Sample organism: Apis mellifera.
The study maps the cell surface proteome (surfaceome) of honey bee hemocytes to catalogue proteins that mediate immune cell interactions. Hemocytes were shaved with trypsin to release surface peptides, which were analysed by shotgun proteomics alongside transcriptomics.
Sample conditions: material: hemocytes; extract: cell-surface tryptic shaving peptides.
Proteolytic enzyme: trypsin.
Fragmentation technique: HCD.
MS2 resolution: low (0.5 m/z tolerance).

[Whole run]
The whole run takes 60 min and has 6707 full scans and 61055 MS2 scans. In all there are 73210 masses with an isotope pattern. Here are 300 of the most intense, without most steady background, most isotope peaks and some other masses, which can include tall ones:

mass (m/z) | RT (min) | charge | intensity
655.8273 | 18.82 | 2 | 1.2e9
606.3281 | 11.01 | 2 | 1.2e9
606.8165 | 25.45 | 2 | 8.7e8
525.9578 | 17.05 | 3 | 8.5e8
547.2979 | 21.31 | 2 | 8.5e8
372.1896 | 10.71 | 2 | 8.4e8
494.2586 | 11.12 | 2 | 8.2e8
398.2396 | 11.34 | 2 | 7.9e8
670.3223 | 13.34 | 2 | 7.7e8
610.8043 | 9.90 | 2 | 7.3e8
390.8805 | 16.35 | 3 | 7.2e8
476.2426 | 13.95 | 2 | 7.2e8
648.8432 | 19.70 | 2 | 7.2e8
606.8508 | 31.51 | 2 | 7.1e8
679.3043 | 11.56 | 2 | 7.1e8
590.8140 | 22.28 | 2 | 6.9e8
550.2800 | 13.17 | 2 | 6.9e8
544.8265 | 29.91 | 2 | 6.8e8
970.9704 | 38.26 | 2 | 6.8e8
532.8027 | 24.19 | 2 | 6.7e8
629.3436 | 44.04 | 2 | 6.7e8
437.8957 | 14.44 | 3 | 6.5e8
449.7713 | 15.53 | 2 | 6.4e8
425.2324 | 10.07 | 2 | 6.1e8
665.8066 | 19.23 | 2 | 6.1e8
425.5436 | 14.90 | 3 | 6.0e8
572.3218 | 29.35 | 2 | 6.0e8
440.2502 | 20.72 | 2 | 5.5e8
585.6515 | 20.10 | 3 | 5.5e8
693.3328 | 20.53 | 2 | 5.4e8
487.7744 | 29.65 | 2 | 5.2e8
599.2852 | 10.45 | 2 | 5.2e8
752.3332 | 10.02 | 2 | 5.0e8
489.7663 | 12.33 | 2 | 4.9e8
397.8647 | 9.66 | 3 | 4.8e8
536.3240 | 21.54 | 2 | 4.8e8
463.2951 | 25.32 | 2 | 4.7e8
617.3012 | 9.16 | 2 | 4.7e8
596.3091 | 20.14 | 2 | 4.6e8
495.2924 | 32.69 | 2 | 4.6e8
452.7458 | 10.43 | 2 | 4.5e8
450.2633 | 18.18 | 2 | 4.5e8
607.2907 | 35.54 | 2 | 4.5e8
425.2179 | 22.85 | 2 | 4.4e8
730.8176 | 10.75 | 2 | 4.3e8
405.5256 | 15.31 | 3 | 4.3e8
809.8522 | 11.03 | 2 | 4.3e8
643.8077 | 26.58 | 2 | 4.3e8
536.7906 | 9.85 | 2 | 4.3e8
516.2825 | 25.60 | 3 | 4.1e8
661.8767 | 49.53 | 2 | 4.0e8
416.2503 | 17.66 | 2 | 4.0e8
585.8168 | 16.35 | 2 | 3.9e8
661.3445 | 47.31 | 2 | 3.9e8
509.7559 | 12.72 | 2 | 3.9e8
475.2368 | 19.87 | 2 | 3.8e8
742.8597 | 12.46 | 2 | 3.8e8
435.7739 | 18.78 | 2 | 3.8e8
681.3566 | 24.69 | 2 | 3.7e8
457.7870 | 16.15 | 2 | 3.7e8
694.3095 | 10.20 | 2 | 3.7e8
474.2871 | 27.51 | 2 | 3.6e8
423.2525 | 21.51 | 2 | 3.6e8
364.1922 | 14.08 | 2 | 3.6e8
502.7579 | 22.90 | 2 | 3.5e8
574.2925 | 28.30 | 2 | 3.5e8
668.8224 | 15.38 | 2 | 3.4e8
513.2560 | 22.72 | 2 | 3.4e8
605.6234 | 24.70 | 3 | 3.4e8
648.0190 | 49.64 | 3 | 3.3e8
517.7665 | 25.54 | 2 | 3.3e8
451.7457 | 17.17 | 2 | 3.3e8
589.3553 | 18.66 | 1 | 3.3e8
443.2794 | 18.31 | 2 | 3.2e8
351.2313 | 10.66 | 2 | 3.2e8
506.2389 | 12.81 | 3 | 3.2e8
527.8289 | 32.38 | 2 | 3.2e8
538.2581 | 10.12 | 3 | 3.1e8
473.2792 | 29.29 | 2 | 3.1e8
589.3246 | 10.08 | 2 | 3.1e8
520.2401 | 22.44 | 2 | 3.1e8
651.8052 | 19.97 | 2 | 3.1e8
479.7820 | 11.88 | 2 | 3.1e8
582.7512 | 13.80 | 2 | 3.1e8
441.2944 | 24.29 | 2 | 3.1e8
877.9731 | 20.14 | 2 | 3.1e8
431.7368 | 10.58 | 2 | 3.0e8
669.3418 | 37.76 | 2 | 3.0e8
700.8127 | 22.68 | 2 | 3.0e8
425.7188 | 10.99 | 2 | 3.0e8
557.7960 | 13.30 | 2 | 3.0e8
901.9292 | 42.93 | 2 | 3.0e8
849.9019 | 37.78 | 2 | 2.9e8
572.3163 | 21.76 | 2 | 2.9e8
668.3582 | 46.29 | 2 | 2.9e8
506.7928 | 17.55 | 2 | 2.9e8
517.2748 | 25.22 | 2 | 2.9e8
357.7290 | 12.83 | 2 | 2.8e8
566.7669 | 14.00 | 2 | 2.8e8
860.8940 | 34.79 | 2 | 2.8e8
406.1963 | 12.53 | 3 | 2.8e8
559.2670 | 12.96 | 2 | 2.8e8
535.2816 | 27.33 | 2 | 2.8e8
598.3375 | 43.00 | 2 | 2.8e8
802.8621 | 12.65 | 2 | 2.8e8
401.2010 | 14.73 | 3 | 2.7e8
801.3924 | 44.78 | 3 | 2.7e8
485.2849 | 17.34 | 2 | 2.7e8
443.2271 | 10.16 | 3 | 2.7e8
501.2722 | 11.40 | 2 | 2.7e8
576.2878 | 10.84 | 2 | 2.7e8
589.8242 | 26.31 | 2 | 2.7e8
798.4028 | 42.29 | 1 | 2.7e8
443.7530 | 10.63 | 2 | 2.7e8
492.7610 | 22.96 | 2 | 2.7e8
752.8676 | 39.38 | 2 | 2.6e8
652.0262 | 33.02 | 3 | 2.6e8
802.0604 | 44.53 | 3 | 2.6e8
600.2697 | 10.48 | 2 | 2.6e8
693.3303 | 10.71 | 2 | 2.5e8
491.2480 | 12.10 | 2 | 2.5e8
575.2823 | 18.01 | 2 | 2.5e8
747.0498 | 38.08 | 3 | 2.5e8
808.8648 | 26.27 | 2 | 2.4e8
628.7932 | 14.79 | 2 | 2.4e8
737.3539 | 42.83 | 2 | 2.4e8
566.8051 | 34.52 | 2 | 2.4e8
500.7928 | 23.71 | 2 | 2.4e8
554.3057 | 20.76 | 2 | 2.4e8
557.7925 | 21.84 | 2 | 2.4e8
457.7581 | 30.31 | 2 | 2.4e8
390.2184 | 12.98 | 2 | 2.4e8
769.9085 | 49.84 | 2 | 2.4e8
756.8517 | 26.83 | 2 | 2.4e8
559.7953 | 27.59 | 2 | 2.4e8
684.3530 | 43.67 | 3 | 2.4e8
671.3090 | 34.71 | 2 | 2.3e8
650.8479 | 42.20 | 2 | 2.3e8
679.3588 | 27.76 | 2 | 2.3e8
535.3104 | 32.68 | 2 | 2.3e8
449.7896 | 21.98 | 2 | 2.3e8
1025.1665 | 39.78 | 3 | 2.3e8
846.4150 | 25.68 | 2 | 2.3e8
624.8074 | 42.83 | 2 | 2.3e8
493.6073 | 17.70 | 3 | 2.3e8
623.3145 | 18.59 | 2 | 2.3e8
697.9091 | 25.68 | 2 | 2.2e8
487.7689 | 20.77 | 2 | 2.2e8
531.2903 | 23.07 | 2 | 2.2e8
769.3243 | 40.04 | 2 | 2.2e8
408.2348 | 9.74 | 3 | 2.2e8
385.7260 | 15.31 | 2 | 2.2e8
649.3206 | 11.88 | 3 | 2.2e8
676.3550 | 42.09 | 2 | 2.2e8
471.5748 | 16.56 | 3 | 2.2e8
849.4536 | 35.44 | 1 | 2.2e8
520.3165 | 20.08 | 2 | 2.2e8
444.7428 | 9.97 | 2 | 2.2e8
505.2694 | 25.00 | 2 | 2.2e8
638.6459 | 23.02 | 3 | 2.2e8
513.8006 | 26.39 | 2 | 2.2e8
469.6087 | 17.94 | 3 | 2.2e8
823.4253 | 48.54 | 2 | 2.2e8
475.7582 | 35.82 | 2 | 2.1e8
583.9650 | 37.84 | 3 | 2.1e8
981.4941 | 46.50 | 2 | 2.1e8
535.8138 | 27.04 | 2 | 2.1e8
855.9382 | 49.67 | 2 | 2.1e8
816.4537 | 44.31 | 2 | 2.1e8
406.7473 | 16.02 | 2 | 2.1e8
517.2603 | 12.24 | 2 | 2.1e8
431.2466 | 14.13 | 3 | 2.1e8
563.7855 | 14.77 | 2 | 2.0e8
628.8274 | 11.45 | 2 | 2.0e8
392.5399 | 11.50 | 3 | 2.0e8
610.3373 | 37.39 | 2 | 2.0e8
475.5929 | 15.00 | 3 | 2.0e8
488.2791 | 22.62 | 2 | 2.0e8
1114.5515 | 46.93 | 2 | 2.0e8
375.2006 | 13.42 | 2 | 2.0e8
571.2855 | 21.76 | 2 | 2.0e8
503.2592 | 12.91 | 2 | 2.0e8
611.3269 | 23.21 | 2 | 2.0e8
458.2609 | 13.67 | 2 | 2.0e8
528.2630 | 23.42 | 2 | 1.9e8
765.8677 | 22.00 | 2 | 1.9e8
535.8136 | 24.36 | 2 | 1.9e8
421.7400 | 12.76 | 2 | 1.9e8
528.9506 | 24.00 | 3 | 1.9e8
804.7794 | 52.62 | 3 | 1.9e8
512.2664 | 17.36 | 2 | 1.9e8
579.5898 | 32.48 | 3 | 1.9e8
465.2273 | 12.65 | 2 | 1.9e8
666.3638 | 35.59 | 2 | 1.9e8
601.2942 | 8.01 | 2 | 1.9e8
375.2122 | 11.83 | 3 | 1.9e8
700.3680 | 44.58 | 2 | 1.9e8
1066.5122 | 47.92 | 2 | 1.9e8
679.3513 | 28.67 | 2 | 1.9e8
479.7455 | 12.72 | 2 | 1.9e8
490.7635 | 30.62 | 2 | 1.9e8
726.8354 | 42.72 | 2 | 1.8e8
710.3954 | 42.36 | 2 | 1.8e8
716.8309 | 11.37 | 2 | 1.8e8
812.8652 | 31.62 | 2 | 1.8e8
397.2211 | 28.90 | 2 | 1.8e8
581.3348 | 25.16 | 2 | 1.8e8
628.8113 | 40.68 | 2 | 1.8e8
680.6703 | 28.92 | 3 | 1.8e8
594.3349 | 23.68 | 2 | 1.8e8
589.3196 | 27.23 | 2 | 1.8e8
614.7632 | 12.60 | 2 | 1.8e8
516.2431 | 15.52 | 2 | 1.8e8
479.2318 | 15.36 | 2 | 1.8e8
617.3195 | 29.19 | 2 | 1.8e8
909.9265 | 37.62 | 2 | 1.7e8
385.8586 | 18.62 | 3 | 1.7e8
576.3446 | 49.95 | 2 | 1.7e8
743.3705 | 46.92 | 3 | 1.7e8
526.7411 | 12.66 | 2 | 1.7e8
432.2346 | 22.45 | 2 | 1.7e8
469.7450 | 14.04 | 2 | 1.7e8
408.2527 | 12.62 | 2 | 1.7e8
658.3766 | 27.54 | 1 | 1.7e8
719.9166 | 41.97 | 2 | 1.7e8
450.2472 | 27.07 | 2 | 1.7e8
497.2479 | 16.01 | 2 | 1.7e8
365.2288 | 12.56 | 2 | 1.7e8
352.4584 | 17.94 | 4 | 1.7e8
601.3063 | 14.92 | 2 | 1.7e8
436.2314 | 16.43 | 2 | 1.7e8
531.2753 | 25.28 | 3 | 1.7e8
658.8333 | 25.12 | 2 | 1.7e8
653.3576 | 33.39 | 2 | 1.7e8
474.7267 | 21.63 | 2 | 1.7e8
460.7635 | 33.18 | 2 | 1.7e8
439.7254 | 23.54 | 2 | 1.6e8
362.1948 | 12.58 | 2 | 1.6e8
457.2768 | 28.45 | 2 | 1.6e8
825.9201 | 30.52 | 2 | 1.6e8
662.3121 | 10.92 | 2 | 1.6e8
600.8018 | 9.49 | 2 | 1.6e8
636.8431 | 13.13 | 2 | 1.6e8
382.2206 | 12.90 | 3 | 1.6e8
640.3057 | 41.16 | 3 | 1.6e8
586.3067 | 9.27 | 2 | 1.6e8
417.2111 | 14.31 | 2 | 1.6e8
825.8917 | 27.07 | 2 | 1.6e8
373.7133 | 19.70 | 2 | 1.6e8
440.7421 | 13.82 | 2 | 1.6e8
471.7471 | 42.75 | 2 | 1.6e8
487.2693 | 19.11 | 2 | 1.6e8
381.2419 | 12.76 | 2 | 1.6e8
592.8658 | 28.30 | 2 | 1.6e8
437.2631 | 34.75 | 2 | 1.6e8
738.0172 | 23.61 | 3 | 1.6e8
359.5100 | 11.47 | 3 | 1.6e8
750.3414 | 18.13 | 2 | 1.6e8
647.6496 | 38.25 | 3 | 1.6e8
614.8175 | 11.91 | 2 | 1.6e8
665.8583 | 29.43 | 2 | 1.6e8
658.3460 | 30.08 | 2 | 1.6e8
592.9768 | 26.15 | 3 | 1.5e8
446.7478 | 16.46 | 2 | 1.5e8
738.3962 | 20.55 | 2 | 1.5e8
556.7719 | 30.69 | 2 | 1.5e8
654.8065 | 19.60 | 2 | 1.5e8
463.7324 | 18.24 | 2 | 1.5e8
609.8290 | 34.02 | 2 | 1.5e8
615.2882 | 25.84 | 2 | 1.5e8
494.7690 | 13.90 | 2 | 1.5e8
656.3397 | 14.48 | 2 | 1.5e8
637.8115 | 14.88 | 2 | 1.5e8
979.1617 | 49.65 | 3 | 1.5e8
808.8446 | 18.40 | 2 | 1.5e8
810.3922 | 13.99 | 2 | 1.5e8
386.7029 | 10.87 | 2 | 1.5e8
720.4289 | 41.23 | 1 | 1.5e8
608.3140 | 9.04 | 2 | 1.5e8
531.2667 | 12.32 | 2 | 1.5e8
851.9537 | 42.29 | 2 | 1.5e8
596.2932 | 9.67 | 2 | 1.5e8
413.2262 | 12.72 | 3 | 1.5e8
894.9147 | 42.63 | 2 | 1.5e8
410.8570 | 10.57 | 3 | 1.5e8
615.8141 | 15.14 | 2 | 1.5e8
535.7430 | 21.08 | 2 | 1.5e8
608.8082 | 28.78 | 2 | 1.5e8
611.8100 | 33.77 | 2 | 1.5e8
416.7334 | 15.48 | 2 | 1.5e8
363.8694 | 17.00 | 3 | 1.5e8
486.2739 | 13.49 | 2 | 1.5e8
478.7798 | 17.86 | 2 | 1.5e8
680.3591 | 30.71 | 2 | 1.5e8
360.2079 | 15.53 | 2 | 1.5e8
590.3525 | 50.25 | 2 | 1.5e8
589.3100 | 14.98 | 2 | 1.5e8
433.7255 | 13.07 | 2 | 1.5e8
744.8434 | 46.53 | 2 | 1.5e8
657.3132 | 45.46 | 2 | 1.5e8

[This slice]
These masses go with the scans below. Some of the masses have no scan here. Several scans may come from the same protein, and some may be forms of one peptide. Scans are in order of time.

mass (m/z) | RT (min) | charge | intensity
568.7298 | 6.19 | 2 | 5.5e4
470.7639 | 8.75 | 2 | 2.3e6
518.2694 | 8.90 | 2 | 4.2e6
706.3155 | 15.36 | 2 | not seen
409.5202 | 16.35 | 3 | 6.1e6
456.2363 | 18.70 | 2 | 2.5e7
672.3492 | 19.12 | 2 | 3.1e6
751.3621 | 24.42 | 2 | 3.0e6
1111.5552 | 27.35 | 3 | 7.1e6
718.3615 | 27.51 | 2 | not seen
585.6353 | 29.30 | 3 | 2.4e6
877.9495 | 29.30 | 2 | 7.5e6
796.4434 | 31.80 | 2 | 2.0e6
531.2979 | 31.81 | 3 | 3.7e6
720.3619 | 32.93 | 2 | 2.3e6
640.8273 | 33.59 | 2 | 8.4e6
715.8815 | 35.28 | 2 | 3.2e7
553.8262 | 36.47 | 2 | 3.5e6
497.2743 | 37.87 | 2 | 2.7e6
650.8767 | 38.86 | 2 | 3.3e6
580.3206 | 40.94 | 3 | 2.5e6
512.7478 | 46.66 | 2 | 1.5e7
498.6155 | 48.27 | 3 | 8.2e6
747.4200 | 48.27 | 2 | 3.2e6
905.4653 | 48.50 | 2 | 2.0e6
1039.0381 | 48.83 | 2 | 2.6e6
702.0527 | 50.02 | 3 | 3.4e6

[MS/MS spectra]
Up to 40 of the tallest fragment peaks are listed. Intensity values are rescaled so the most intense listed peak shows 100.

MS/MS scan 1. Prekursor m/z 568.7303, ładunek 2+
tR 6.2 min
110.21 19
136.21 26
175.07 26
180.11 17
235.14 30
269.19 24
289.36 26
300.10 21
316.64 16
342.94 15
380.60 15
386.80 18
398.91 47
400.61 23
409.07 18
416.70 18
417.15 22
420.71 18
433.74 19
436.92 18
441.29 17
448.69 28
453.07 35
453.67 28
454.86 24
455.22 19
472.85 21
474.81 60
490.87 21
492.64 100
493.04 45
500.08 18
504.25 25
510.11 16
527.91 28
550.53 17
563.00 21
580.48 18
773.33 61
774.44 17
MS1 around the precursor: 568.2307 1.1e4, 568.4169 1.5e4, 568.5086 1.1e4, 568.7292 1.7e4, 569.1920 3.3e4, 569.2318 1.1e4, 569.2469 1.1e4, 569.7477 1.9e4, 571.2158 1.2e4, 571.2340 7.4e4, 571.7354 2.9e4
Proposed sequence: SM(ox)EPGDEEAR, 0.40
From: Nuclear pore protein (410343, A0A7M7R4M1), if the peptide is right
Assigned peaks:
| m/z | ion |
|---|---|
| 175.07 | y1 |
| 235.14 | b2 |
| 500.08 | b5-H2O |
| 504.25 | y4 |
| 773.33 | y7 |
| 774.44 | y7 iso1 |

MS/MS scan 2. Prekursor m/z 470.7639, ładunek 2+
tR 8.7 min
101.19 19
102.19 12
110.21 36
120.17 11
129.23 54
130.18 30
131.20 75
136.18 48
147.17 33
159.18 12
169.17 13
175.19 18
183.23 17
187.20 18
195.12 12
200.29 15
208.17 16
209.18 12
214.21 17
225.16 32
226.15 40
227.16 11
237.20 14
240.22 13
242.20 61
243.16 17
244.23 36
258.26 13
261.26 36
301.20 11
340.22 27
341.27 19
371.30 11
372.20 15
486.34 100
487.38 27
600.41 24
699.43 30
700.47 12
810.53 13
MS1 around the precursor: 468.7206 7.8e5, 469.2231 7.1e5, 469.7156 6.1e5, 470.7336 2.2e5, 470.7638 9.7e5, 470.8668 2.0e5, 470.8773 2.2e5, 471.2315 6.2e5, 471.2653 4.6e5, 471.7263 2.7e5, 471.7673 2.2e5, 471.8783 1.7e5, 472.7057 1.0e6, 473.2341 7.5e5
Proposed sequence: LQVNPQNK, 0.90
From: Dolichyl-diphosphooligosaccharide--protein glycosyltransferase subunit DAD1 (727568, A0A7M7LKT7)
Assigned peaks:
| m/z | ion |
|---|---|
| 129.23 | y1-H2O |
| 147.17 | y1 |
| 214.21 | a2 |
| 225.16 | b2-NH3 |
| 242.20 | b2 |
| 261.26 | y2 |
| 341.27 | b3 |
| 371.30 | y3-H2O |
| 372.20 | y3-NH3 |
| 486.34 | y4 |
| 487.38 | y4 iso1 |
| 600.41 | y5 |
| 699.43 | y6 |
| 700.47 | y6 iso1 |

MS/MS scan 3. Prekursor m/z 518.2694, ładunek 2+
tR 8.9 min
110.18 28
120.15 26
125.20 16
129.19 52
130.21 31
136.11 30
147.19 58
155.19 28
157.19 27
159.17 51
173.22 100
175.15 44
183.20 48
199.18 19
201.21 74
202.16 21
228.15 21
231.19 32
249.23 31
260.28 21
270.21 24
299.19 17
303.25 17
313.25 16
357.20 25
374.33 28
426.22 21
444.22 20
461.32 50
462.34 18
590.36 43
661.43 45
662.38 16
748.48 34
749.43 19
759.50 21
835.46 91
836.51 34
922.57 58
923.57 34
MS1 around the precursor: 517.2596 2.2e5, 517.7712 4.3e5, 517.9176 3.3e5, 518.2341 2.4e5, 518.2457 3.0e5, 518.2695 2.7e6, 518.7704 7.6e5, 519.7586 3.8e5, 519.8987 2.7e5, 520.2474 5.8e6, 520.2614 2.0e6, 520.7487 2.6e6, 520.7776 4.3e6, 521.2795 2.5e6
Proposed sequence: LSSSAESNLK, 0.99
From: Nuclear pore protein (410343, A0A7M7R4M1)
Assigned peaks:
| m/z | ion |
|---|---|
| 129.19 | y1-H2O |
| 147.19 | y1 |
| 173.22 | a2 |
| 183.20 | b2-H2O |
| 201.21 | b2 |
| 260.28 | y2 |
| 270.21 | b3-H2O |
| 357.20 | b4-H2O |
| 374.33 | y3 |
| 444.22 | y4-NH3 |
| 461.32 | y4 |
| 462.34 | y4 iso1 |
| 590.36 | y5 |
| 661.43 | y6 |
| 662.38 | b7 |
| 748.48 | y7 |
| 749.43 | y7 iso1 |
| 835.46 | y8 |
| 836.51 | y8 iso1 |
| 922.57 | y9 |
| 923.57 | y9 iso1 |

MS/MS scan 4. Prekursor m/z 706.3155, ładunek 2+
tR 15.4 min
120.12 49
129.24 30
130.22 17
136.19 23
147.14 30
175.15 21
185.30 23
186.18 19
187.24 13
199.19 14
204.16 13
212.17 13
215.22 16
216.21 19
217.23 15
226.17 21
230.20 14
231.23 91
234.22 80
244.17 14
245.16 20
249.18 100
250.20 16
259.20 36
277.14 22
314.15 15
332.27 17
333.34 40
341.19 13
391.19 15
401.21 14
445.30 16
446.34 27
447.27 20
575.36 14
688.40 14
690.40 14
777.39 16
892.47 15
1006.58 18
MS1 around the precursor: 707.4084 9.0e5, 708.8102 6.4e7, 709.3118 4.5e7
Proposed sequence: EFENDSDELVSK, 0.99
From: Exosome RNA helicase MTR4 (LOC551637, A0A7M7GCN8)
Assigned peaks:
| m/z | ion |
|---|---|
| 120.12 | imm F |
| 129.24 | y1-H2O |
| 147.14 | y1 |
| 216.21 | y2-H2O |
| 234.22 | y2 |
| 249.18 | a2 |
| 259.20 | b2-H2O |
| 277.14 | b2 |
| 333.34 | y3 |
| 446.34 | y4 |
| 575.36 | y5 |
| 690.40 | y6 |
| 777.39 | y7 |
| 892.47 | y8 |
| 1006.58 | y9 |

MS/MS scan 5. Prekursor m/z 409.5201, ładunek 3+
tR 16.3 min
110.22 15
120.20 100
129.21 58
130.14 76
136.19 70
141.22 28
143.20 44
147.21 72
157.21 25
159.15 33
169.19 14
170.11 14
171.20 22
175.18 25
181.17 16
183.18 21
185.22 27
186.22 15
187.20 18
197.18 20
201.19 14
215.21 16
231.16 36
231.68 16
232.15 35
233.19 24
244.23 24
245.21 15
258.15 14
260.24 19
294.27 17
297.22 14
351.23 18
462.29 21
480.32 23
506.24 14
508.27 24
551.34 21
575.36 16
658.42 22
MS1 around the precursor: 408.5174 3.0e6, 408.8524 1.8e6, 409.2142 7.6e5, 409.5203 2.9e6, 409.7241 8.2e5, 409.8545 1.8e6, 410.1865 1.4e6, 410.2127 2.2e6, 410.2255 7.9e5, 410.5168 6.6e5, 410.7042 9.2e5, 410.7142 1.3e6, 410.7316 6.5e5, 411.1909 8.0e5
Proposed sequence: none found

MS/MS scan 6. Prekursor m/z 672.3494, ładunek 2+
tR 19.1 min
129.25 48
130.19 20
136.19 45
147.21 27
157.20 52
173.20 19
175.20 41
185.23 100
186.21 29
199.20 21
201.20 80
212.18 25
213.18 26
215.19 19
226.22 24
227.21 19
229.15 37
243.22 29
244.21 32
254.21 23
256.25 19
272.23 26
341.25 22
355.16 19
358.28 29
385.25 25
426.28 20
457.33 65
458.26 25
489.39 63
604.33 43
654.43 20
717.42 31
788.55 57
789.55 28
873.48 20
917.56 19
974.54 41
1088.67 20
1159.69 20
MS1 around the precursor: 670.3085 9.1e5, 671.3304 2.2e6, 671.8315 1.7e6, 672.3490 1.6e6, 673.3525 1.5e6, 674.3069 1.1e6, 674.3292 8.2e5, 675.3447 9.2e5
Proposed sequence: LAANGEAIDSLNR, 0.99
From: Uncharacterized protein YJR142W (100576795, A0A7M7GB51)
Assigned peaks:
| m/z | ion |
|---|---|
| 157.20 | a2 or y1-H2O |
| 175.20 | y1 |
| 185.23 | b2 |
| 256.25 | b3 |
| 272.23 | y2-NH3 |
| 385.25 | y3-NH3 |
| 489.39 | y4 |
| 604.33 | y5 |
| 717.42 | y6 |
| 788.55 | y7 |
| 789.55 | y7 iso1 |
| 917.56 | y8 |
| 974.54 | y9 |
| 1088.67 | y10 |
| 1159.69 | y11 |

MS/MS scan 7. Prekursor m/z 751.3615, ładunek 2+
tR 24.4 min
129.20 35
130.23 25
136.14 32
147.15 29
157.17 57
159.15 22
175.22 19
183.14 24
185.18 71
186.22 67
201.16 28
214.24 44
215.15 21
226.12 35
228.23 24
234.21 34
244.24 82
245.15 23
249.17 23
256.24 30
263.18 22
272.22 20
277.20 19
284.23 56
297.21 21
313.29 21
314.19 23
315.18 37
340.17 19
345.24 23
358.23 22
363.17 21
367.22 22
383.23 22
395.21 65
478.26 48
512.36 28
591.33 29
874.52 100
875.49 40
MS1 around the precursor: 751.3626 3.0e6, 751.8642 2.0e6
Proposed sequence: LAENAEPWIDESK, 0.99
From: Glycosyltransferase 25 family member (LOC413713, A0A7M7LSN3)
Assigned peaks:
| m/z | ion |
|---|---|
| 129.20 | y1-H2O |
| 147.15 | y1 |
| 157.17 | a2 |
| 159.15 | imm W |
| 185.18 | b2 |
| 234.21 | y2 |
| 297.21 | b3-NH3 |
| 314.19 | b3 |
| 345.24 | y3-H2O |
| 363.17 | y3 |
| 478.26 | y4 |
| 591.33 | y5 |
| 874.52 | y7 |
| 875.49 | y7 iso1 |

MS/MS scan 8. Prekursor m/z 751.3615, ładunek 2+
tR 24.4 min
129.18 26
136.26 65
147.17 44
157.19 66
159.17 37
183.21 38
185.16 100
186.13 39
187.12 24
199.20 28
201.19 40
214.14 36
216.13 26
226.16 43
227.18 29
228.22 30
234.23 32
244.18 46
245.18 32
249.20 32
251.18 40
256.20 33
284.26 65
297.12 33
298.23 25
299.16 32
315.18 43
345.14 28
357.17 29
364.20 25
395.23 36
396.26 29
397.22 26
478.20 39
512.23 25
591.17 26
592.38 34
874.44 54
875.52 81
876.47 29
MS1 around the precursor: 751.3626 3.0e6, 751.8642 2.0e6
The same precursor as scan 7 and at about the same time. The peaks in common include scan 7's b2, y1, y2, y4, y5 and y7.
Proposed sequence: LAENAEPWIDESK, 0.99
From: Glycosyltransferase 25 family member (LOC413713, A0A7M7LSN3)
Assigned peaks:
| m/z | ion |
|---|---|
| 129.18 | y1-H2O |
| 147.17 | y1 |
| 157.19 | a2 |
| 159.17 | imm W |
| 185.16 | b2 |
| 216.13 | y2-H2O |
| 234.23 | y2 |
| 345.14 | y3-H2O |
| 478.20 | y4 |
| 591.17 | y5 |
| 874.44 | y7 |

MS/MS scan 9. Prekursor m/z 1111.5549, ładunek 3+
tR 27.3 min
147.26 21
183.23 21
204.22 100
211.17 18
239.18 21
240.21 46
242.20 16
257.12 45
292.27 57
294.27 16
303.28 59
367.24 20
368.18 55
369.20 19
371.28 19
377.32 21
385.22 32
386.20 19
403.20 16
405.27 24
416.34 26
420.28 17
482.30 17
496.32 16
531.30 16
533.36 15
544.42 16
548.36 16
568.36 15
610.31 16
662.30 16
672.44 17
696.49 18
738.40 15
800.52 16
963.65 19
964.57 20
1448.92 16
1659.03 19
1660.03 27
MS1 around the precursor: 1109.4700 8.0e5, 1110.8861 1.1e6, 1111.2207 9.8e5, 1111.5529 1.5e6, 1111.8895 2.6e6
Proposed sequence: unknown

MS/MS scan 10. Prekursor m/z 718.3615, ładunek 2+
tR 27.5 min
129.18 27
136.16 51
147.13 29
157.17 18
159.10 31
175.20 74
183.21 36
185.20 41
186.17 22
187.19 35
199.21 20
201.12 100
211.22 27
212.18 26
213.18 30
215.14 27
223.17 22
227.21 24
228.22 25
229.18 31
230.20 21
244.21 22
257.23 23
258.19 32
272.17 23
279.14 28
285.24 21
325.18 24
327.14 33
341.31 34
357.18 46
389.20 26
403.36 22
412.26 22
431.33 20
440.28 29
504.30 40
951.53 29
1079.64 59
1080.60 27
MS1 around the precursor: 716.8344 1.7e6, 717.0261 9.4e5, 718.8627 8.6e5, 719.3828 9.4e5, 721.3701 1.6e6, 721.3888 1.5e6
Proposed sequence: DLQGAYNAVTIDR, 0.99
From: Exosome RNA helicase MTR4 (LOC551637, A0A7M7GCN8)
Assigned peaks:
| m/z | ion |
|---|---|
| 136.16 | imm Y |
| 157.17 | y1-H2O |
| 175.20 | y1 |
| 201.12 | a2 |
| 211.22 | b2-H2O |
| 229.18 | b2 |
| 272.17 | y2-H2O |
| 357.18 | b3 |
| 403.36 | y3 |
| 504.30 | y4 |
| 951.53 | y8 |
| 1079.64 | y10 |
| 1080.60 | y10 iso1 |

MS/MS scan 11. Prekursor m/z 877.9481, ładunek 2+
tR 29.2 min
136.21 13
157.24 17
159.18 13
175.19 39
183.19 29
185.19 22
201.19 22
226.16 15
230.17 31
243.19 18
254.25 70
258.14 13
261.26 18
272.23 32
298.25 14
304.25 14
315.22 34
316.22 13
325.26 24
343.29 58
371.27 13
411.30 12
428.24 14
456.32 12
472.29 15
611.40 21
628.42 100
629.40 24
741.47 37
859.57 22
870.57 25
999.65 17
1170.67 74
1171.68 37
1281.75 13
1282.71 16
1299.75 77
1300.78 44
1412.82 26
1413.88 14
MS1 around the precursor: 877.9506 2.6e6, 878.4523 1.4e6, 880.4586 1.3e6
Proposed sequence: LSAAIEGNEELPQVER, 0.99
From: Nuclear pore protein (410343, A0A7M7R4M1)
Assigned peaks:
| m/z | ion |
|---|---|
| 157.24 | y1-H2O |
| 175.19 | y1 |
| 183.19 | b2-H2O |
| 201.19 | b2 |
| 254.25 | b3-H2O |
| 272.23 | b3 |
| 304.25 | y2 |
| 315.22 | a4 |
| 325.26 | b4-H2O |
| 343.29 | b4 |
| 456.32 | b5 |
| 611.40 | y5-NH3 |
| 628.42 | y5 |
| 629.40 | y5 iso1 |
| 741.47 | y6 |
| 870.57 | y7 |
| 999.65 | y8 |
| 1170.67 | y10 |
| 1171.68 | y10 iso1 |
| 1281.75 | y11-H2O |
| 1282.71 | y11-NH3 |
| 1299.75 | y11 |
| 1300.78 | y11 iso1 |
| 1412.82 | y12 |
| 1413.88 | y12 iso1 |

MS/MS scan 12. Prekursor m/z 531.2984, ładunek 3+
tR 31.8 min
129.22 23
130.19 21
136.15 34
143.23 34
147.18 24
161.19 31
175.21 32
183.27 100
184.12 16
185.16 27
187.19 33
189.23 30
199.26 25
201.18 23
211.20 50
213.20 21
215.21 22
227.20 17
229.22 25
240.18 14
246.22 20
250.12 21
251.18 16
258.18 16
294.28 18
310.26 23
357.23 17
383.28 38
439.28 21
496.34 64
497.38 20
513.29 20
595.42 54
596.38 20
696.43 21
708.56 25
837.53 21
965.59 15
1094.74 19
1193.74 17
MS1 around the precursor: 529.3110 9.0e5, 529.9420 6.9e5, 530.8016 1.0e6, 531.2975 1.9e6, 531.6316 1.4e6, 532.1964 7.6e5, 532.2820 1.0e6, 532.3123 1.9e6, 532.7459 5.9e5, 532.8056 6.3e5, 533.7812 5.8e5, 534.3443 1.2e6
Proposed sequence: STPIVEQEIVLHAR, 0.99
From: Nuclear pore protein (410343, A0A7M7R4M1)
Assigned peaks:
| m/z | ion |
|---|---|
| 161.19 | a2 |
| 175.21 | y1 |
| 189.23 | b2 |
| 229.22 | y2-NH3 |
| 246.22 | y2 |
| 258.18 | a3 |
| 383.28 | y3 |
| 496.34 | y4 |
| 497.38 | y4 iso1 |
| 595.42 | y5 |
| 596.38 | y5 iso1 |
| 708.56 | y6 |
| 837.53 | y7 |
| 965.59 | y8 |
| 1094.74 | y9 |
| 1193.74 | y10 |

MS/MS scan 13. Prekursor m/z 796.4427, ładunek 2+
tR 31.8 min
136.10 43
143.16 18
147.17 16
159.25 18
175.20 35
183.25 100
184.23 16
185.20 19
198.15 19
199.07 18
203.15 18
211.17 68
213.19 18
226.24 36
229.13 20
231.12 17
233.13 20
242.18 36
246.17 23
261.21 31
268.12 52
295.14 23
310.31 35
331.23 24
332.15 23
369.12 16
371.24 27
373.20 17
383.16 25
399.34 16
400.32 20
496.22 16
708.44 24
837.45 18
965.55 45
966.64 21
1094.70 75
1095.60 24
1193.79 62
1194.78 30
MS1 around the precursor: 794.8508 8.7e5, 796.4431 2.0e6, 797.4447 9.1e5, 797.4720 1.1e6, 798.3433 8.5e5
Same neutral mass as scan 12, at another charge and at about the same time. Recurring here: scan 12's y2, y3, y4, y6, y7, y8, y9 and y10.
Proposed sequence: STPIVEQEIVLHAR, 0.99
From: Nuclear pore protein (410343, A0A7M7R4M1)
Assigned peaks:
| m/z | ion |
|---|---|
| 175.20 | y1 |
| 229.13 | y2-NH3 |
| 246.17 | y2 |
| 268.12 | b3-H2O |
| 371.24 | a4 |
| 383.16 | y3 |
| 399.34 | b4 |
| 496.22 | y4 |
| 708.44 | y6 |
| 837.45 | y7 |
| 965.55 | y8 |
| 966.64 | y8 iso1 |
| 1094.70 | y9 |
| 1095.60 | y9 iso1 |
| 1193.79 | y10 |
| 1194.78 | y10 iso1 |

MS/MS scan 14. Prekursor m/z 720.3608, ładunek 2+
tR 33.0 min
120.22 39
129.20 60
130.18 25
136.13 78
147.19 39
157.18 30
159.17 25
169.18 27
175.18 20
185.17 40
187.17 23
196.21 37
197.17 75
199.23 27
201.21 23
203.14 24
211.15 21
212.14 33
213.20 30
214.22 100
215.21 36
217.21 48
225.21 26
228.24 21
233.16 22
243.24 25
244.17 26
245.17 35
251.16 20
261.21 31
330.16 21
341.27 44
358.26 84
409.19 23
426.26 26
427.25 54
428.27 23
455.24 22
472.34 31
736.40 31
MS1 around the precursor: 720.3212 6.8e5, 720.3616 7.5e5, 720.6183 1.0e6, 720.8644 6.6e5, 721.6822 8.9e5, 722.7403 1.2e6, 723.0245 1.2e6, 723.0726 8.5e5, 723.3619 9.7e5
Proposed sequence: QISDFLTYNPNK, 0.90
From: Glycosyltransferase 25 family member (LOC413713, A0A7M7LSN3)
Assigned peaks:
| m/z | ion |
|---|---|
| 120.22 | imm F |
| 129.20 | y1-H2O |
| 136.13 | imm Y |
| 147.19 | y1 |
| 214.22 | a2 |
| 225.21 | b2-NH3 |
| 243.24 | y2-H2O |
| 244.17 | y2-NH3 |
| 261.21 | y2 |
| 358.26 | y3 |
| 426.26 | b4-H2O |
| 427.25 | b4-NH3 |
| 455.24 | y4-NH3 |
| 472.34 | y4 |
| 736.40 | y6 |

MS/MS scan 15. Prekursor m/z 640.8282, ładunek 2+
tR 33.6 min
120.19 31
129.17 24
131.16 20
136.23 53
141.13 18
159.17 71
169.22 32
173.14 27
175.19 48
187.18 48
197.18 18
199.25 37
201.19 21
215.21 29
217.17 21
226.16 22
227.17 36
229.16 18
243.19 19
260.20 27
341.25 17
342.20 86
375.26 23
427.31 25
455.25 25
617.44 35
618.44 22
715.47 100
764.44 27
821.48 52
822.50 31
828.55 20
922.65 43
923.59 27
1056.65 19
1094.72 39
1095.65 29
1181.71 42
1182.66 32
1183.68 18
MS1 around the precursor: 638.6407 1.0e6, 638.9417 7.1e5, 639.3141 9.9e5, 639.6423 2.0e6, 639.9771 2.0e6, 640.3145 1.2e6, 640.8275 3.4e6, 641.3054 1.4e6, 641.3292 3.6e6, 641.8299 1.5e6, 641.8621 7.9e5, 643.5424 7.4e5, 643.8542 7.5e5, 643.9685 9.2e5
Proposed sequence: VSGDTGFSELLR, 0.99
From: Nuclear pore protein (410343, A0A7M7R4M1)
Assigned peaks:
| m/z | ion |
|---|---|
| 120.19 | imm F |
| 159.17 | a2 |
| 169.22 | b2-H2O |
| 175.19 | y1 |
| 187.18 | b2 |
| 226.16 | b3-H2O |
| 341.25 | b4-H2O |
| 617.44 | y5 |
| 764.44 | y6 |
| 821.48 | y7 |
| 822.50 | y7 iso1 |
| 922.65 | y8 |
| 923.59 | y8 iso1 |
| 1094.72 | y10 |
| 1095.65 | y10 iso1 |
| 1181.71 | y11 |
| 1182.66 | y11 iso1 |

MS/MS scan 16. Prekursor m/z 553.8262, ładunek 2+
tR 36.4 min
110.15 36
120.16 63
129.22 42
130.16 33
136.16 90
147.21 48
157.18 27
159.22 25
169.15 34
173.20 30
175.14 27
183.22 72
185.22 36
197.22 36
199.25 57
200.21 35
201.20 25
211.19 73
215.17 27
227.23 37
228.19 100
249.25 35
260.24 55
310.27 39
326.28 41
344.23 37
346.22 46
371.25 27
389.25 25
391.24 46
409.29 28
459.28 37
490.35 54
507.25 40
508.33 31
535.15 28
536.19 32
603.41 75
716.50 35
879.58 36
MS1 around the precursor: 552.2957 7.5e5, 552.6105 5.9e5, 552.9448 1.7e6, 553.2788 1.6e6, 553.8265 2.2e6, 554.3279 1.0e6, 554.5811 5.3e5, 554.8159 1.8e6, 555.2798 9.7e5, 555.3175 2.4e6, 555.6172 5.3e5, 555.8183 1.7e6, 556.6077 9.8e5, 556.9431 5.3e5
Proposed sequence: LNYILTELK, 0.99
From: Glycosyltransferase 25 family member (LOC413713, A0A7M7LSN3)
Assigned peaks:
| m/z | ion |
|---|---|
| 136.16 | imm Y |
| 147.21 | y1 |
| 211.19 | b2-NH3 |
| 228.19 | b2 |
| 260.24 | y2 |
| 371.25 | y3-H2O |
| 389.25 | y3 |
| 391.24 | b3 |
| 490.35 | y4 |
| 603.41 | y5 |
| 716.50 | y6 |
| 879.58 | y7 |

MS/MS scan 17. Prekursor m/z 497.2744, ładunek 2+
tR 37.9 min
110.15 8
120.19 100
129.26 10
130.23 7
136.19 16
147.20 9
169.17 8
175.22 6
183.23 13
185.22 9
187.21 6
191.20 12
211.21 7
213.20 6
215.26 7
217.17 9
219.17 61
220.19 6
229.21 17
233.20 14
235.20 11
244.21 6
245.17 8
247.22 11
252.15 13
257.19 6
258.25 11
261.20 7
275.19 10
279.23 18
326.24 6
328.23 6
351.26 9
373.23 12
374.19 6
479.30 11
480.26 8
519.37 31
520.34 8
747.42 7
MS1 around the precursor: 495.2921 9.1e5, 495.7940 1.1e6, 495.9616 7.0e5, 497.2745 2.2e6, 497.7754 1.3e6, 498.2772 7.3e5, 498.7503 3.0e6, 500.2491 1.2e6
Proposed sequence: FVLDPFQK, 0.95
From: Exosome RNA helicase MTR4 (LOC551637, A0A7M7GCN8)
Assigned peaks:
| m/z | ion |
|---|---|
| 129.26 | y1-H2O |
| 147.20 | y1 |
| 219.17 | a2 |
| 229.21 | b2-H2O |
| 247.22 | b2 |
| 257.19 | y2-H2O |
| 258.25 | y2-NH3 |
| 275.19 | y2 |
| 519.37 | y4 |
| 520.34 | y4 iso1 |
| 747.42 | y6 |

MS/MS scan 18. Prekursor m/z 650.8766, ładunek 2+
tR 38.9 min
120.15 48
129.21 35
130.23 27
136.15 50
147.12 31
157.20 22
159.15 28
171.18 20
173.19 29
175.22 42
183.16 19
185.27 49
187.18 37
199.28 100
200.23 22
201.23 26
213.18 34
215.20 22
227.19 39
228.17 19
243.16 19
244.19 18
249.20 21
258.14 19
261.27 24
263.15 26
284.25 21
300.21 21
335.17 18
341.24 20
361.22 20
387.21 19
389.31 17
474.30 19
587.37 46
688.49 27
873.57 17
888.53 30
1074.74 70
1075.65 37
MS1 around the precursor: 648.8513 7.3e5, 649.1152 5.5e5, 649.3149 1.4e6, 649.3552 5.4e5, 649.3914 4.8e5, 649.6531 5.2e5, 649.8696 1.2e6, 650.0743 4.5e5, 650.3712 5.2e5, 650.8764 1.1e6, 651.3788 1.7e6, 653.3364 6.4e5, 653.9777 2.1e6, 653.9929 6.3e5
Proposed sequence: LLGESLTIIGER, 0.99
From: HMG box-containing protein 4 isoform X1 (409240, A0A7M7R719)
Assigned peaks:
| m/z | ion |
|---|---|
| 157.20 | y1-H2O |
| 175.22 | y1 |
| 199.28 | a2 |
| 227.19 | b2 |
| 284.25 | b3 |
| 361.22 | y3 |
| 474.30 | y4 |
| 587.37 | y5 |
| 688.49 | y6 |
| 888.53 | y8 |
| 1074.74 | y10 |
| 1075.65 | y10 iso1 |

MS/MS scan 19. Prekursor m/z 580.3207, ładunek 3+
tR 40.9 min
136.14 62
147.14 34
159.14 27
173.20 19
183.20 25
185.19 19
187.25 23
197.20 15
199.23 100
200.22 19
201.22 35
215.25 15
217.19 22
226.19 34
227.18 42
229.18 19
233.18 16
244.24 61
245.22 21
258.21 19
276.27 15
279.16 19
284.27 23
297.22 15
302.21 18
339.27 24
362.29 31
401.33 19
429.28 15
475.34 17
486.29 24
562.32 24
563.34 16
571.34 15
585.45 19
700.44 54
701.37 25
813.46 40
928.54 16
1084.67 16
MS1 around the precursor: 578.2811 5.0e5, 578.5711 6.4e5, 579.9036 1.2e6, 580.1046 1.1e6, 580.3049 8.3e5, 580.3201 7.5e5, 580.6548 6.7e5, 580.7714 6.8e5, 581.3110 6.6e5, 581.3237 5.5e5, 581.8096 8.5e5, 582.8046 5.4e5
Proposed sequence: LLFGSHGVDLPQISQK, 0.99
From: Nuclear pore protein (410343, A0A7M7R4M1)
Assigned peaks:
| m/z | ion |
|---|---|
| 147.14 | y1 |
| 199.23 | a2 |
| 227.18 | b2 |
| 258.21 | y2-NH3 |
| 302.21 | y5++ |
| 362.29 | y3 |
| 475.34 | y4 |
| 585.45 | y5-H2O |
| 700.44 | y6 |
| 701.37 | y6 iso1 |
| 813.46 | y7 or y15++ |
| 928.54 | y8 |
| 1084.67 | y10 |

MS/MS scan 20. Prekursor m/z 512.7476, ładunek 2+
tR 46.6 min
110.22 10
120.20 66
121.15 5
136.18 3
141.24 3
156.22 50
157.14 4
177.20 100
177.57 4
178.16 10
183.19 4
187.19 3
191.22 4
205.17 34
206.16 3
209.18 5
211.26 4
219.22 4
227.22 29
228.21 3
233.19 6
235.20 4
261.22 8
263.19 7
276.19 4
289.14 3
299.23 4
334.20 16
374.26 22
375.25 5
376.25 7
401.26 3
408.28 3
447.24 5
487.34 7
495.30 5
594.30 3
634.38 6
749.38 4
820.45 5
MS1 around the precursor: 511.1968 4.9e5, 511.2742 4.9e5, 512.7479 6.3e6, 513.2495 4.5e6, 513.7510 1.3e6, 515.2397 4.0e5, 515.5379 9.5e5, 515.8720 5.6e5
Proposed sequence: GFADFIFAH, 0.99
From: Dolichyl-diphosphooligosaccharide--protein glycosyltransferase subunit DAD1 (727568, A0A7M7LKT7)
Assigned peaks:
| m/z | ion |
|---|---|
| 110.22 | imm H |
| 120.20 | imm F |
| 156.22 | y1 |
| 177.20 | a2 |
| 187.19 | b2-H2O |
| 205.17 | b2 |
| 209.18 | y2-H2O |
| 227.22 | y2 |
| 276.19 | b3 |
| 374.26 | y3 |
| 487.34 | y4 |
| 634.38 | y5 |
| 749.38 | y6 |
| 820.45 | y7 |

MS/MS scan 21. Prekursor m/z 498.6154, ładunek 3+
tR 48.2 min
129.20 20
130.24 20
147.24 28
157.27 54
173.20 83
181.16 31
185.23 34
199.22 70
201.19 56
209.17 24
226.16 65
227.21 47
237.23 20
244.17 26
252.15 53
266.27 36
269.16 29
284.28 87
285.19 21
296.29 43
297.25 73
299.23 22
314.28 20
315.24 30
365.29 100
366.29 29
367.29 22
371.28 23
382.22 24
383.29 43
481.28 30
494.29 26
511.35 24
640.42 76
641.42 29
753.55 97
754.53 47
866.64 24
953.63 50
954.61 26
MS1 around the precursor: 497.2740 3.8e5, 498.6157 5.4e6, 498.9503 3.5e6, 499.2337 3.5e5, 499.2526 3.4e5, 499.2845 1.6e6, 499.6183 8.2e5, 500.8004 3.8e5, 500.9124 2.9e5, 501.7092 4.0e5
Proposed sequence: ENAILSIIEQVHK, 0.99
From: Nuclear pore protein (410343, A0A7M7R4M1)
Assigned peaks:
| m/z | ion |
|---|---|
| 129.20 | y1-H2O |
| 130.24 | y1-NH3 |
| 147.24 | y1 |
| 226.16 | b2-H2O |
| 244.17 | b2 |
| 252.15 | y6+++ |
| 266.27 | y2-H2O |
| 284.28 | y2 |
| 297.25 | b3-H2O |
| 315.24 | b3 |
| 365.29 | y3-H2O |
| 371.28 | b7++ |
| 383.29 | y3 |
| 494.29 | y4-NH3 |
| 511.35 | y4 |
| 640.42 | y5 |
| 641.42 | y5 iso1 |
| 753.55 | y6 |
| 754.53 | y6 iso1 |
| 866.64 | y7 |
| 953.63 | y8 |
| 954.61 | y8 iso1 |

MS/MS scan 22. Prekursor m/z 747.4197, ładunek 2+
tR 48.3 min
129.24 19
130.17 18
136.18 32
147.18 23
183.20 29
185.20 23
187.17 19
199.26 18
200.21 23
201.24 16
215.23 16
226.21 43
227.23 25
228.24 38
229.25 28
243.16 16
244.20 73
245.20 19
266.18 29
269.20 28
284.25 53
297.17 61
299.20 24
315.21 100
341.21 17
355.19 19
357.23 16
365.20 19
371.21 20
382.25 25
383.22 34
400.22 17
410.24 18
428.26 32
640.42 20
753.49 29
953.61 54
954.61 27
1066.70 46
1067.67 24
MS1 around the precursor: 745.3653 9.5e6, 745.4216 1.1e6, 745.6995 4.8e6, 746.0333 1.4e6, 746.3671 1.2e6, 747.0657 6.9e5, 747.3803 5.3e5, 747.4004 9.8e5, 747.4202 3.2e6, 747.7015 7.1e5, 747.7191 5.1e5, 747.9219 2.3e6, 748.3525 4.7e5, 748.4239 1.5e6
The same neutral mass as scan 21, in a different charge state and at about the same time. Shared peaks include scan 21's b2, b3, y1, y2, y3, y5, y6 and y8.
Proposed sequence: ENAILSIIEQVHK, 0.99
From: Nuclear pore protein (410343, A0A7M7R4M1)
Assigned peaks:
| m/z | ion |
|---|---|
| 129.24 | y1-H2O |
| 147.18 | y1 |
| 226.21 | b2-H2O |
| 244.20 | b2 |
| 266.18 | y2-H2O |
| 284.25 | y2 |
| 297.17 | b3-H2O |
| 315.21 | b3 |
| 365.20 | y3-H2O |
| 383.22 | y3 |
| 400.22 | a4 |
| 410.24 | b4-H2O |
| 428.26 | b4 |
| 640.42 | y5 |
| 753.49 | y6 |
| 953.61 | y8 |
| 954.61 | y8 iso1 |
| 1066.70 | y9 |
| 1067.67 | y9 iso1 |

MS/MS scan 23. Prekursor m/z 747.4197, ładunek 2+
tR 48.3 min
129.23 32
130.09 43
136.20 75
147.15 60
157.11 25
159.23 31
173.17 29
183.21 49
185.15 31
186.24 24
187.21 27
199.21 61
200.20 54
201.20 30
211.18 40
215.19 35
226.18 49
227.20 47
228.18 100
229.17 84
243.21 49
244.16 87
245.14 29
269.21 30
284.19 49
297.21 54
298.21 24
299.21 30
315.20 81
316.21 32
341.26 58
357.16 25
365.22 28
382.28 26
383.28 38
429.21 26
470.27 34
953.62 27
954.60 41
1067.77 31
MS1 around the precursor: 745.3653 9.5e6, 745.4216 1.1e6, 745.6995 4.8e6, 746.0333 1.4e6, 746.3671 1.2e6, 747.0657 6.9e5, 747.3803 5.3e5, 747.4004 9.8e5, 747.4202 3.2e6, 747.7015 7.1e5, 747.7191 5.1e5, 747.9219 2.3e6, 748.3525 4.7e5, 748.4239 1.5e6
Same precursor as scan 22 and at about the same time. Recurring here: scan 22's b2, b3, y1, y2, y3 and y8.
Proposed sequence: ENAILSIIEQVHK, 0.99
From: Nuclear pore protein (410343, A0A7M7R4M1)
Assigned peaks:
| m/z | ion |
|---|---|
| 129.23 | y1-H2O |
| 147.15 | y1 |
| 226.18 | b2-H2O |
| 244.16 | b2 |
| 284.19 | y2 |
| 297.21 | b3-H2O |
| 315.20 | b3 |
| 365.22 | y3-H2O |
| 383.28 | y3 |
| 953.62 | y8 |

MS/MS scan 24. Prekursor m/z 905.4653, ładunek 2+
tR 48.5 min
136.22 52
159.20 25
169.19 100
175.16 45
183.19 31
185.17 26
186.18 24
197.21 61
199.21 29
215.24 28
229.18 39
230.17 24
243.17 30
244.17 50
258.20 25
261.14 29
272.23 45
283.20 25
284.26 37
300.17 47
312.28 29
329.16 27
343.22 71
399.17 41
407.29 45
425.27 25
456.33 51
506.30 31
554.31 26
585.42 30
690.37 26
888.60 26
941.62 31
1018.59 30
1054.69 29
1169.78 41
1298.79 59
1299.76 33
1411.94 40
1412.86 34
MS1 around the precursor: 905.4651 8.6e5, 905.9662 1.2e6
Proposed sequence: SDPVLEDLNIEELAPR, 0.99
From: Exosome RNA helicase MTR4 (LOC551637, A0A7M7GCN8)
Assigned peaks:
| m/z | ion |
|---|---|
| 175.16 | y1 or a2 |
| 185.17 | b2-H2O |
| 272.23 | y2 or a3 |
| 283.20 | b3-NH3 |
| 300.17 | b3 |
| 343.22 | y3 |
| 399.17 | b4 |
| 456.33 | y4 |
| 585.42 | y5 |
| 941.62 | y8 |
| 1054.69 | y9 |
| 1169.78 | y10 |
| 1298.79 | y11 |
| 1299.76 | y11 iso1 |
| 1411.94 | y12 |
| 1412.86 | y12 iso1 |

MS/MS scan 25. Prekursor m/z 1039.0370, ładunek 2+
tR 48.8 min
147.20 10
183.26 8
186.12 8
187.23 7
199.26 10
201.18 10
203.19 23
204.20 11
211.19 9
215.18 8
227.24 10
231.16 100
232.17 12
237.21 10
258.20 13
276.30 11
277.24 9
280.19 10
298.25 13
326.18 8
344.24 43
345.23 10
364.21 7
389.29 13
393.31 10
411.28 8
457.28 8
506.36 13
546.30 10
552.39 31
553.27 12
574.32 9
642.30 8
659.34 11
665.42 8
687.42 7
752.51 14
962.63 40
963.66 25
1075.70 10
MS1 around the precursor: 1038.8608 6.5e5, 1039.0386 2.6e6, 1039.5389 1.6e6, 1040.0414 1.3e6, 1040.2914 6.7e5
Proposed sequence: TEILSDNNDLPLSIYLEK, 0.99
From: Glycosyltransferase 25 family member (LOC413713, A0A7M7LSN3)
Assigned peaks:
| m/z | ion |
|---|---|
| 147.20 | y1 |
| 203.19 | a2 |
| 231.16 | b2 |
| 258.20 | y2-H2O |
| 276.30 | y2 |
| 326.18 | b3-H2O |
| 344.24 | b3 |
| 389.29 | y3 |
| 457.28 | b4 |
| 552.39 | y4 |
| 553.27 | y4 iso1 |
| 642.30 | b6-NH3 |
| 659.34 | b6 |
| 665.42 | y5 |
| 752.51 | y6 |
| 962.63 | y8 |
| 963.66 | y8 iso1 |
| 1075.70 | y9 |

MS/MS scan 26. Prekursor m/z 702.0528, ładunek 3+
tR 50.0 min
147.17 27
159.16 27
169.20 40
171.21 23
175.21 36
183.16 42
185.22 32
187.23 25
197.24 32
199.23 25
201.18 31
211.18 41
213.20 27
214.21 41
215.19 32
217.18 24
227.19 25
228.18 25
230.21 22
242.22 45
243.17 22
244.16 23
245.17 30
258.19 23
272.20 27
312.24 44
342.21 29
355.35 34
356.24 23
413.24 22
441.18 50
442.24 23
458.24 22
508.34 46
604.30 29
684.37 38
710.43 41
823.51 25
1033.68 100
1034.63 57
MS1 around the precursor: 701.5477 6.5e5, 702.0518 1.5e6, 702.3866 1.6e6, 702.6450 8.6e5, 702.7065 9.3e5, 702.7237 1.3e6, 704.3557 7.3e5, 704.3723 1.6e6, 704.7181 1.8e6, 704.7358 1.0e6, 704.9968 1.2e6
Proposed sequence: QLIPVDEYLPILSDVHPR, 0.99
From: Glycosyltransferase 25 family member (LOC413713, A0A7M7LSN3)
Assigned peaks:
| m/z | ion |
|---|---|
| 175.21 | y1 |
| 214.21 | a2 |
| 242.22 | b2 |
| 272.20 | y2 |
| 312.24 | y5++ |
| 355.35 | b3 |
| 508.34 | y4 |
| 710.43 | y6 |
| 823.51 | y7 |
| 1033.68 | y9 |
| 1034.63 | y9 iso1 |

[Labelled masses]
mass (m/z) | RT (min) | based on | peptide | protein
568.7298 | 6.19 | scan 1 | SM(ox)EPGDEEAR (only a guess) | Nuclear pore protein (A0A7M7R4M1), if the peptide is right
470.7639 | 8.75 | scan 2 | LQVNPQNK | Dolichyl-diphosphooligosaccharide--protein glycosyltransferase subunit DAD1 (A0A7M7LKT7)
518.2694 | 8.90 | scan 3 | LSSSAESNLK | Nuclear pore protein (A0A7M7R4M1)
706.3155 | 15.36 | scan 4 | EFENDSDELVSK | Exosome RNA helicase MTR4 (A0A7M7GCN8)
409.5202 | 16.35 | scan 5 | not assigned | -
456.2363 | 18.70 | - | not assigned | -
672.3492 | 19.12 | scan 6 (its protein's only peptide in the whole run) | LAANGEAIDSLNR | Uncharacterized protein YJR142W (A0A7M7GB51) (rests on one peptide)
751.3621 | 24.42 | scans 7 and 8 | LAENAEPWIDESK | Glycosyltransferase 25 family member (A0A7M7LSN3)
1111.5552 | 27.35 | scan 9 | not assigned | -
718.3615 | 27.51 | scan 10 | DLQGAYNAVTIDR | Exosome RNA helicase MTR4 (A0A7M7GCN8)
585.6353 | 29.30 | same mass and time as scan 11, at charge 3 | LSAAIEGNEELPQVER | Nuclear pore protein (A0A7M7R4M1)
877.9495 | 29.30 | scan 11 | LSAAIEGNEELPQVER | Nuclear pore protein (A0A7M7R4M1)
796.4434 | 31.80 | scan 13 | STPIVEQEIVLHAR | Nuclear pore protein (A0A7M7R4M1)
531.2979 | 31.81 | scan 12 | STPIVEQEIVLHAR | Nuclear pore protein (A0A7M7R4M1)
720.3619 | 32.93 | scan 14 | QISDFLTYNPNK | Glycosyltransferase 25 family member (A0A7M7LSN3)
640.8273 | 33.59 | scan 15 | VSGDTGFSELLR | Nuclear pore protein (A0A7M7R4M1)
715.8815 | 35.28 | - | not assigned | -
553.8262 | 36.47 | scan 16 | LNYILTELK | Glycosyltransferase 25 family member (A0A7M7LSN3)
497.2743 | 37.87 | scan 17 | FVLDPFQK | Exosome RNA helicase MTR4 (A0A7M7GCN8)
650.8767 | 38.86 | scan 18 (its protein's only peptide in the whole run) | LLGESLTIIGER | HMG box-containing protein 4 isoform X1 (A0A7M7R719) (rests on one peptide)
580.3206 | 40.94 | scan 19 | LLFGSHGVDLPQISQK | Nuclear pore protein (A0A7M7R4M1)
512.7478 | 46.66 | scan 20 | GFADFIFAH | Dolichyl-diphosphooligosaccharide--protein glycosyltransferase subunit DAD1 (A0A7M7LKT7)
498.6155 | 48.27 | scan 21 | ENAILSIIEQVHK | Nuclear pore protein (A0A7M7R4M1)
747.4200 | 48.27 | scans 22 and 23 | ENAILSIIEQVHK | Nuclear pore protein (A0A7M7R4M1)
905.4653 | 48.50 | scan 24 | SDPVLEDLNIEELAPR | Exosome RNA helicase MTR4 (A0A7M7GCN8)
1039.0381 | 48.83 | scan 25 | TEILSDNNDLPLSIYLEK | Glycosyltransferase 25 family member (A0A7M7LSN3)
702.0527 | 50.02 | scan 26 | QLIPVDEYLPILSDVHPR | Glycosyltransferase 25 family member (A0A7M7LSN3)

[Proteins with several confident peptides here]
- Scans 2 and 20: 2 peptides of Dolichyl-diphosphooligosaccharide--protein glycosyltransferase subunit DAD1 (727568, A0A7M7LKT7). These scans cover residues 73-80 and 91-99 of its 111 residues.
- Scans 3, 11, 12, 13, 15, 19, 21, 22 and 23: 6 peptides of Nuclear pore protein (410343, A0A7M7R4M1). These scans cover residues 17-28, 33-48, 78-93, 123-135, 260-273 and 373-382 of its 824 residues. Scan 1 may belong here too.
- Scans 4, 10, 17 and 24: 4 peptides of Exosome RNA helicase MTR4 (LOC551637, A0A7M7GCN8). These scans cover residues 64-75, 79-94, 134-141 and 606-618 of its 1035 residues.
- Scans 7, 8, 14, 16, 25 and 26: 5 peptides of Glycosyltransferase 25 family member (LOC413713, A0A7M7LSN3). These scans cover residues 221-232, 290-307, 427-435, 451-463 and 495-512 of its 567 residues.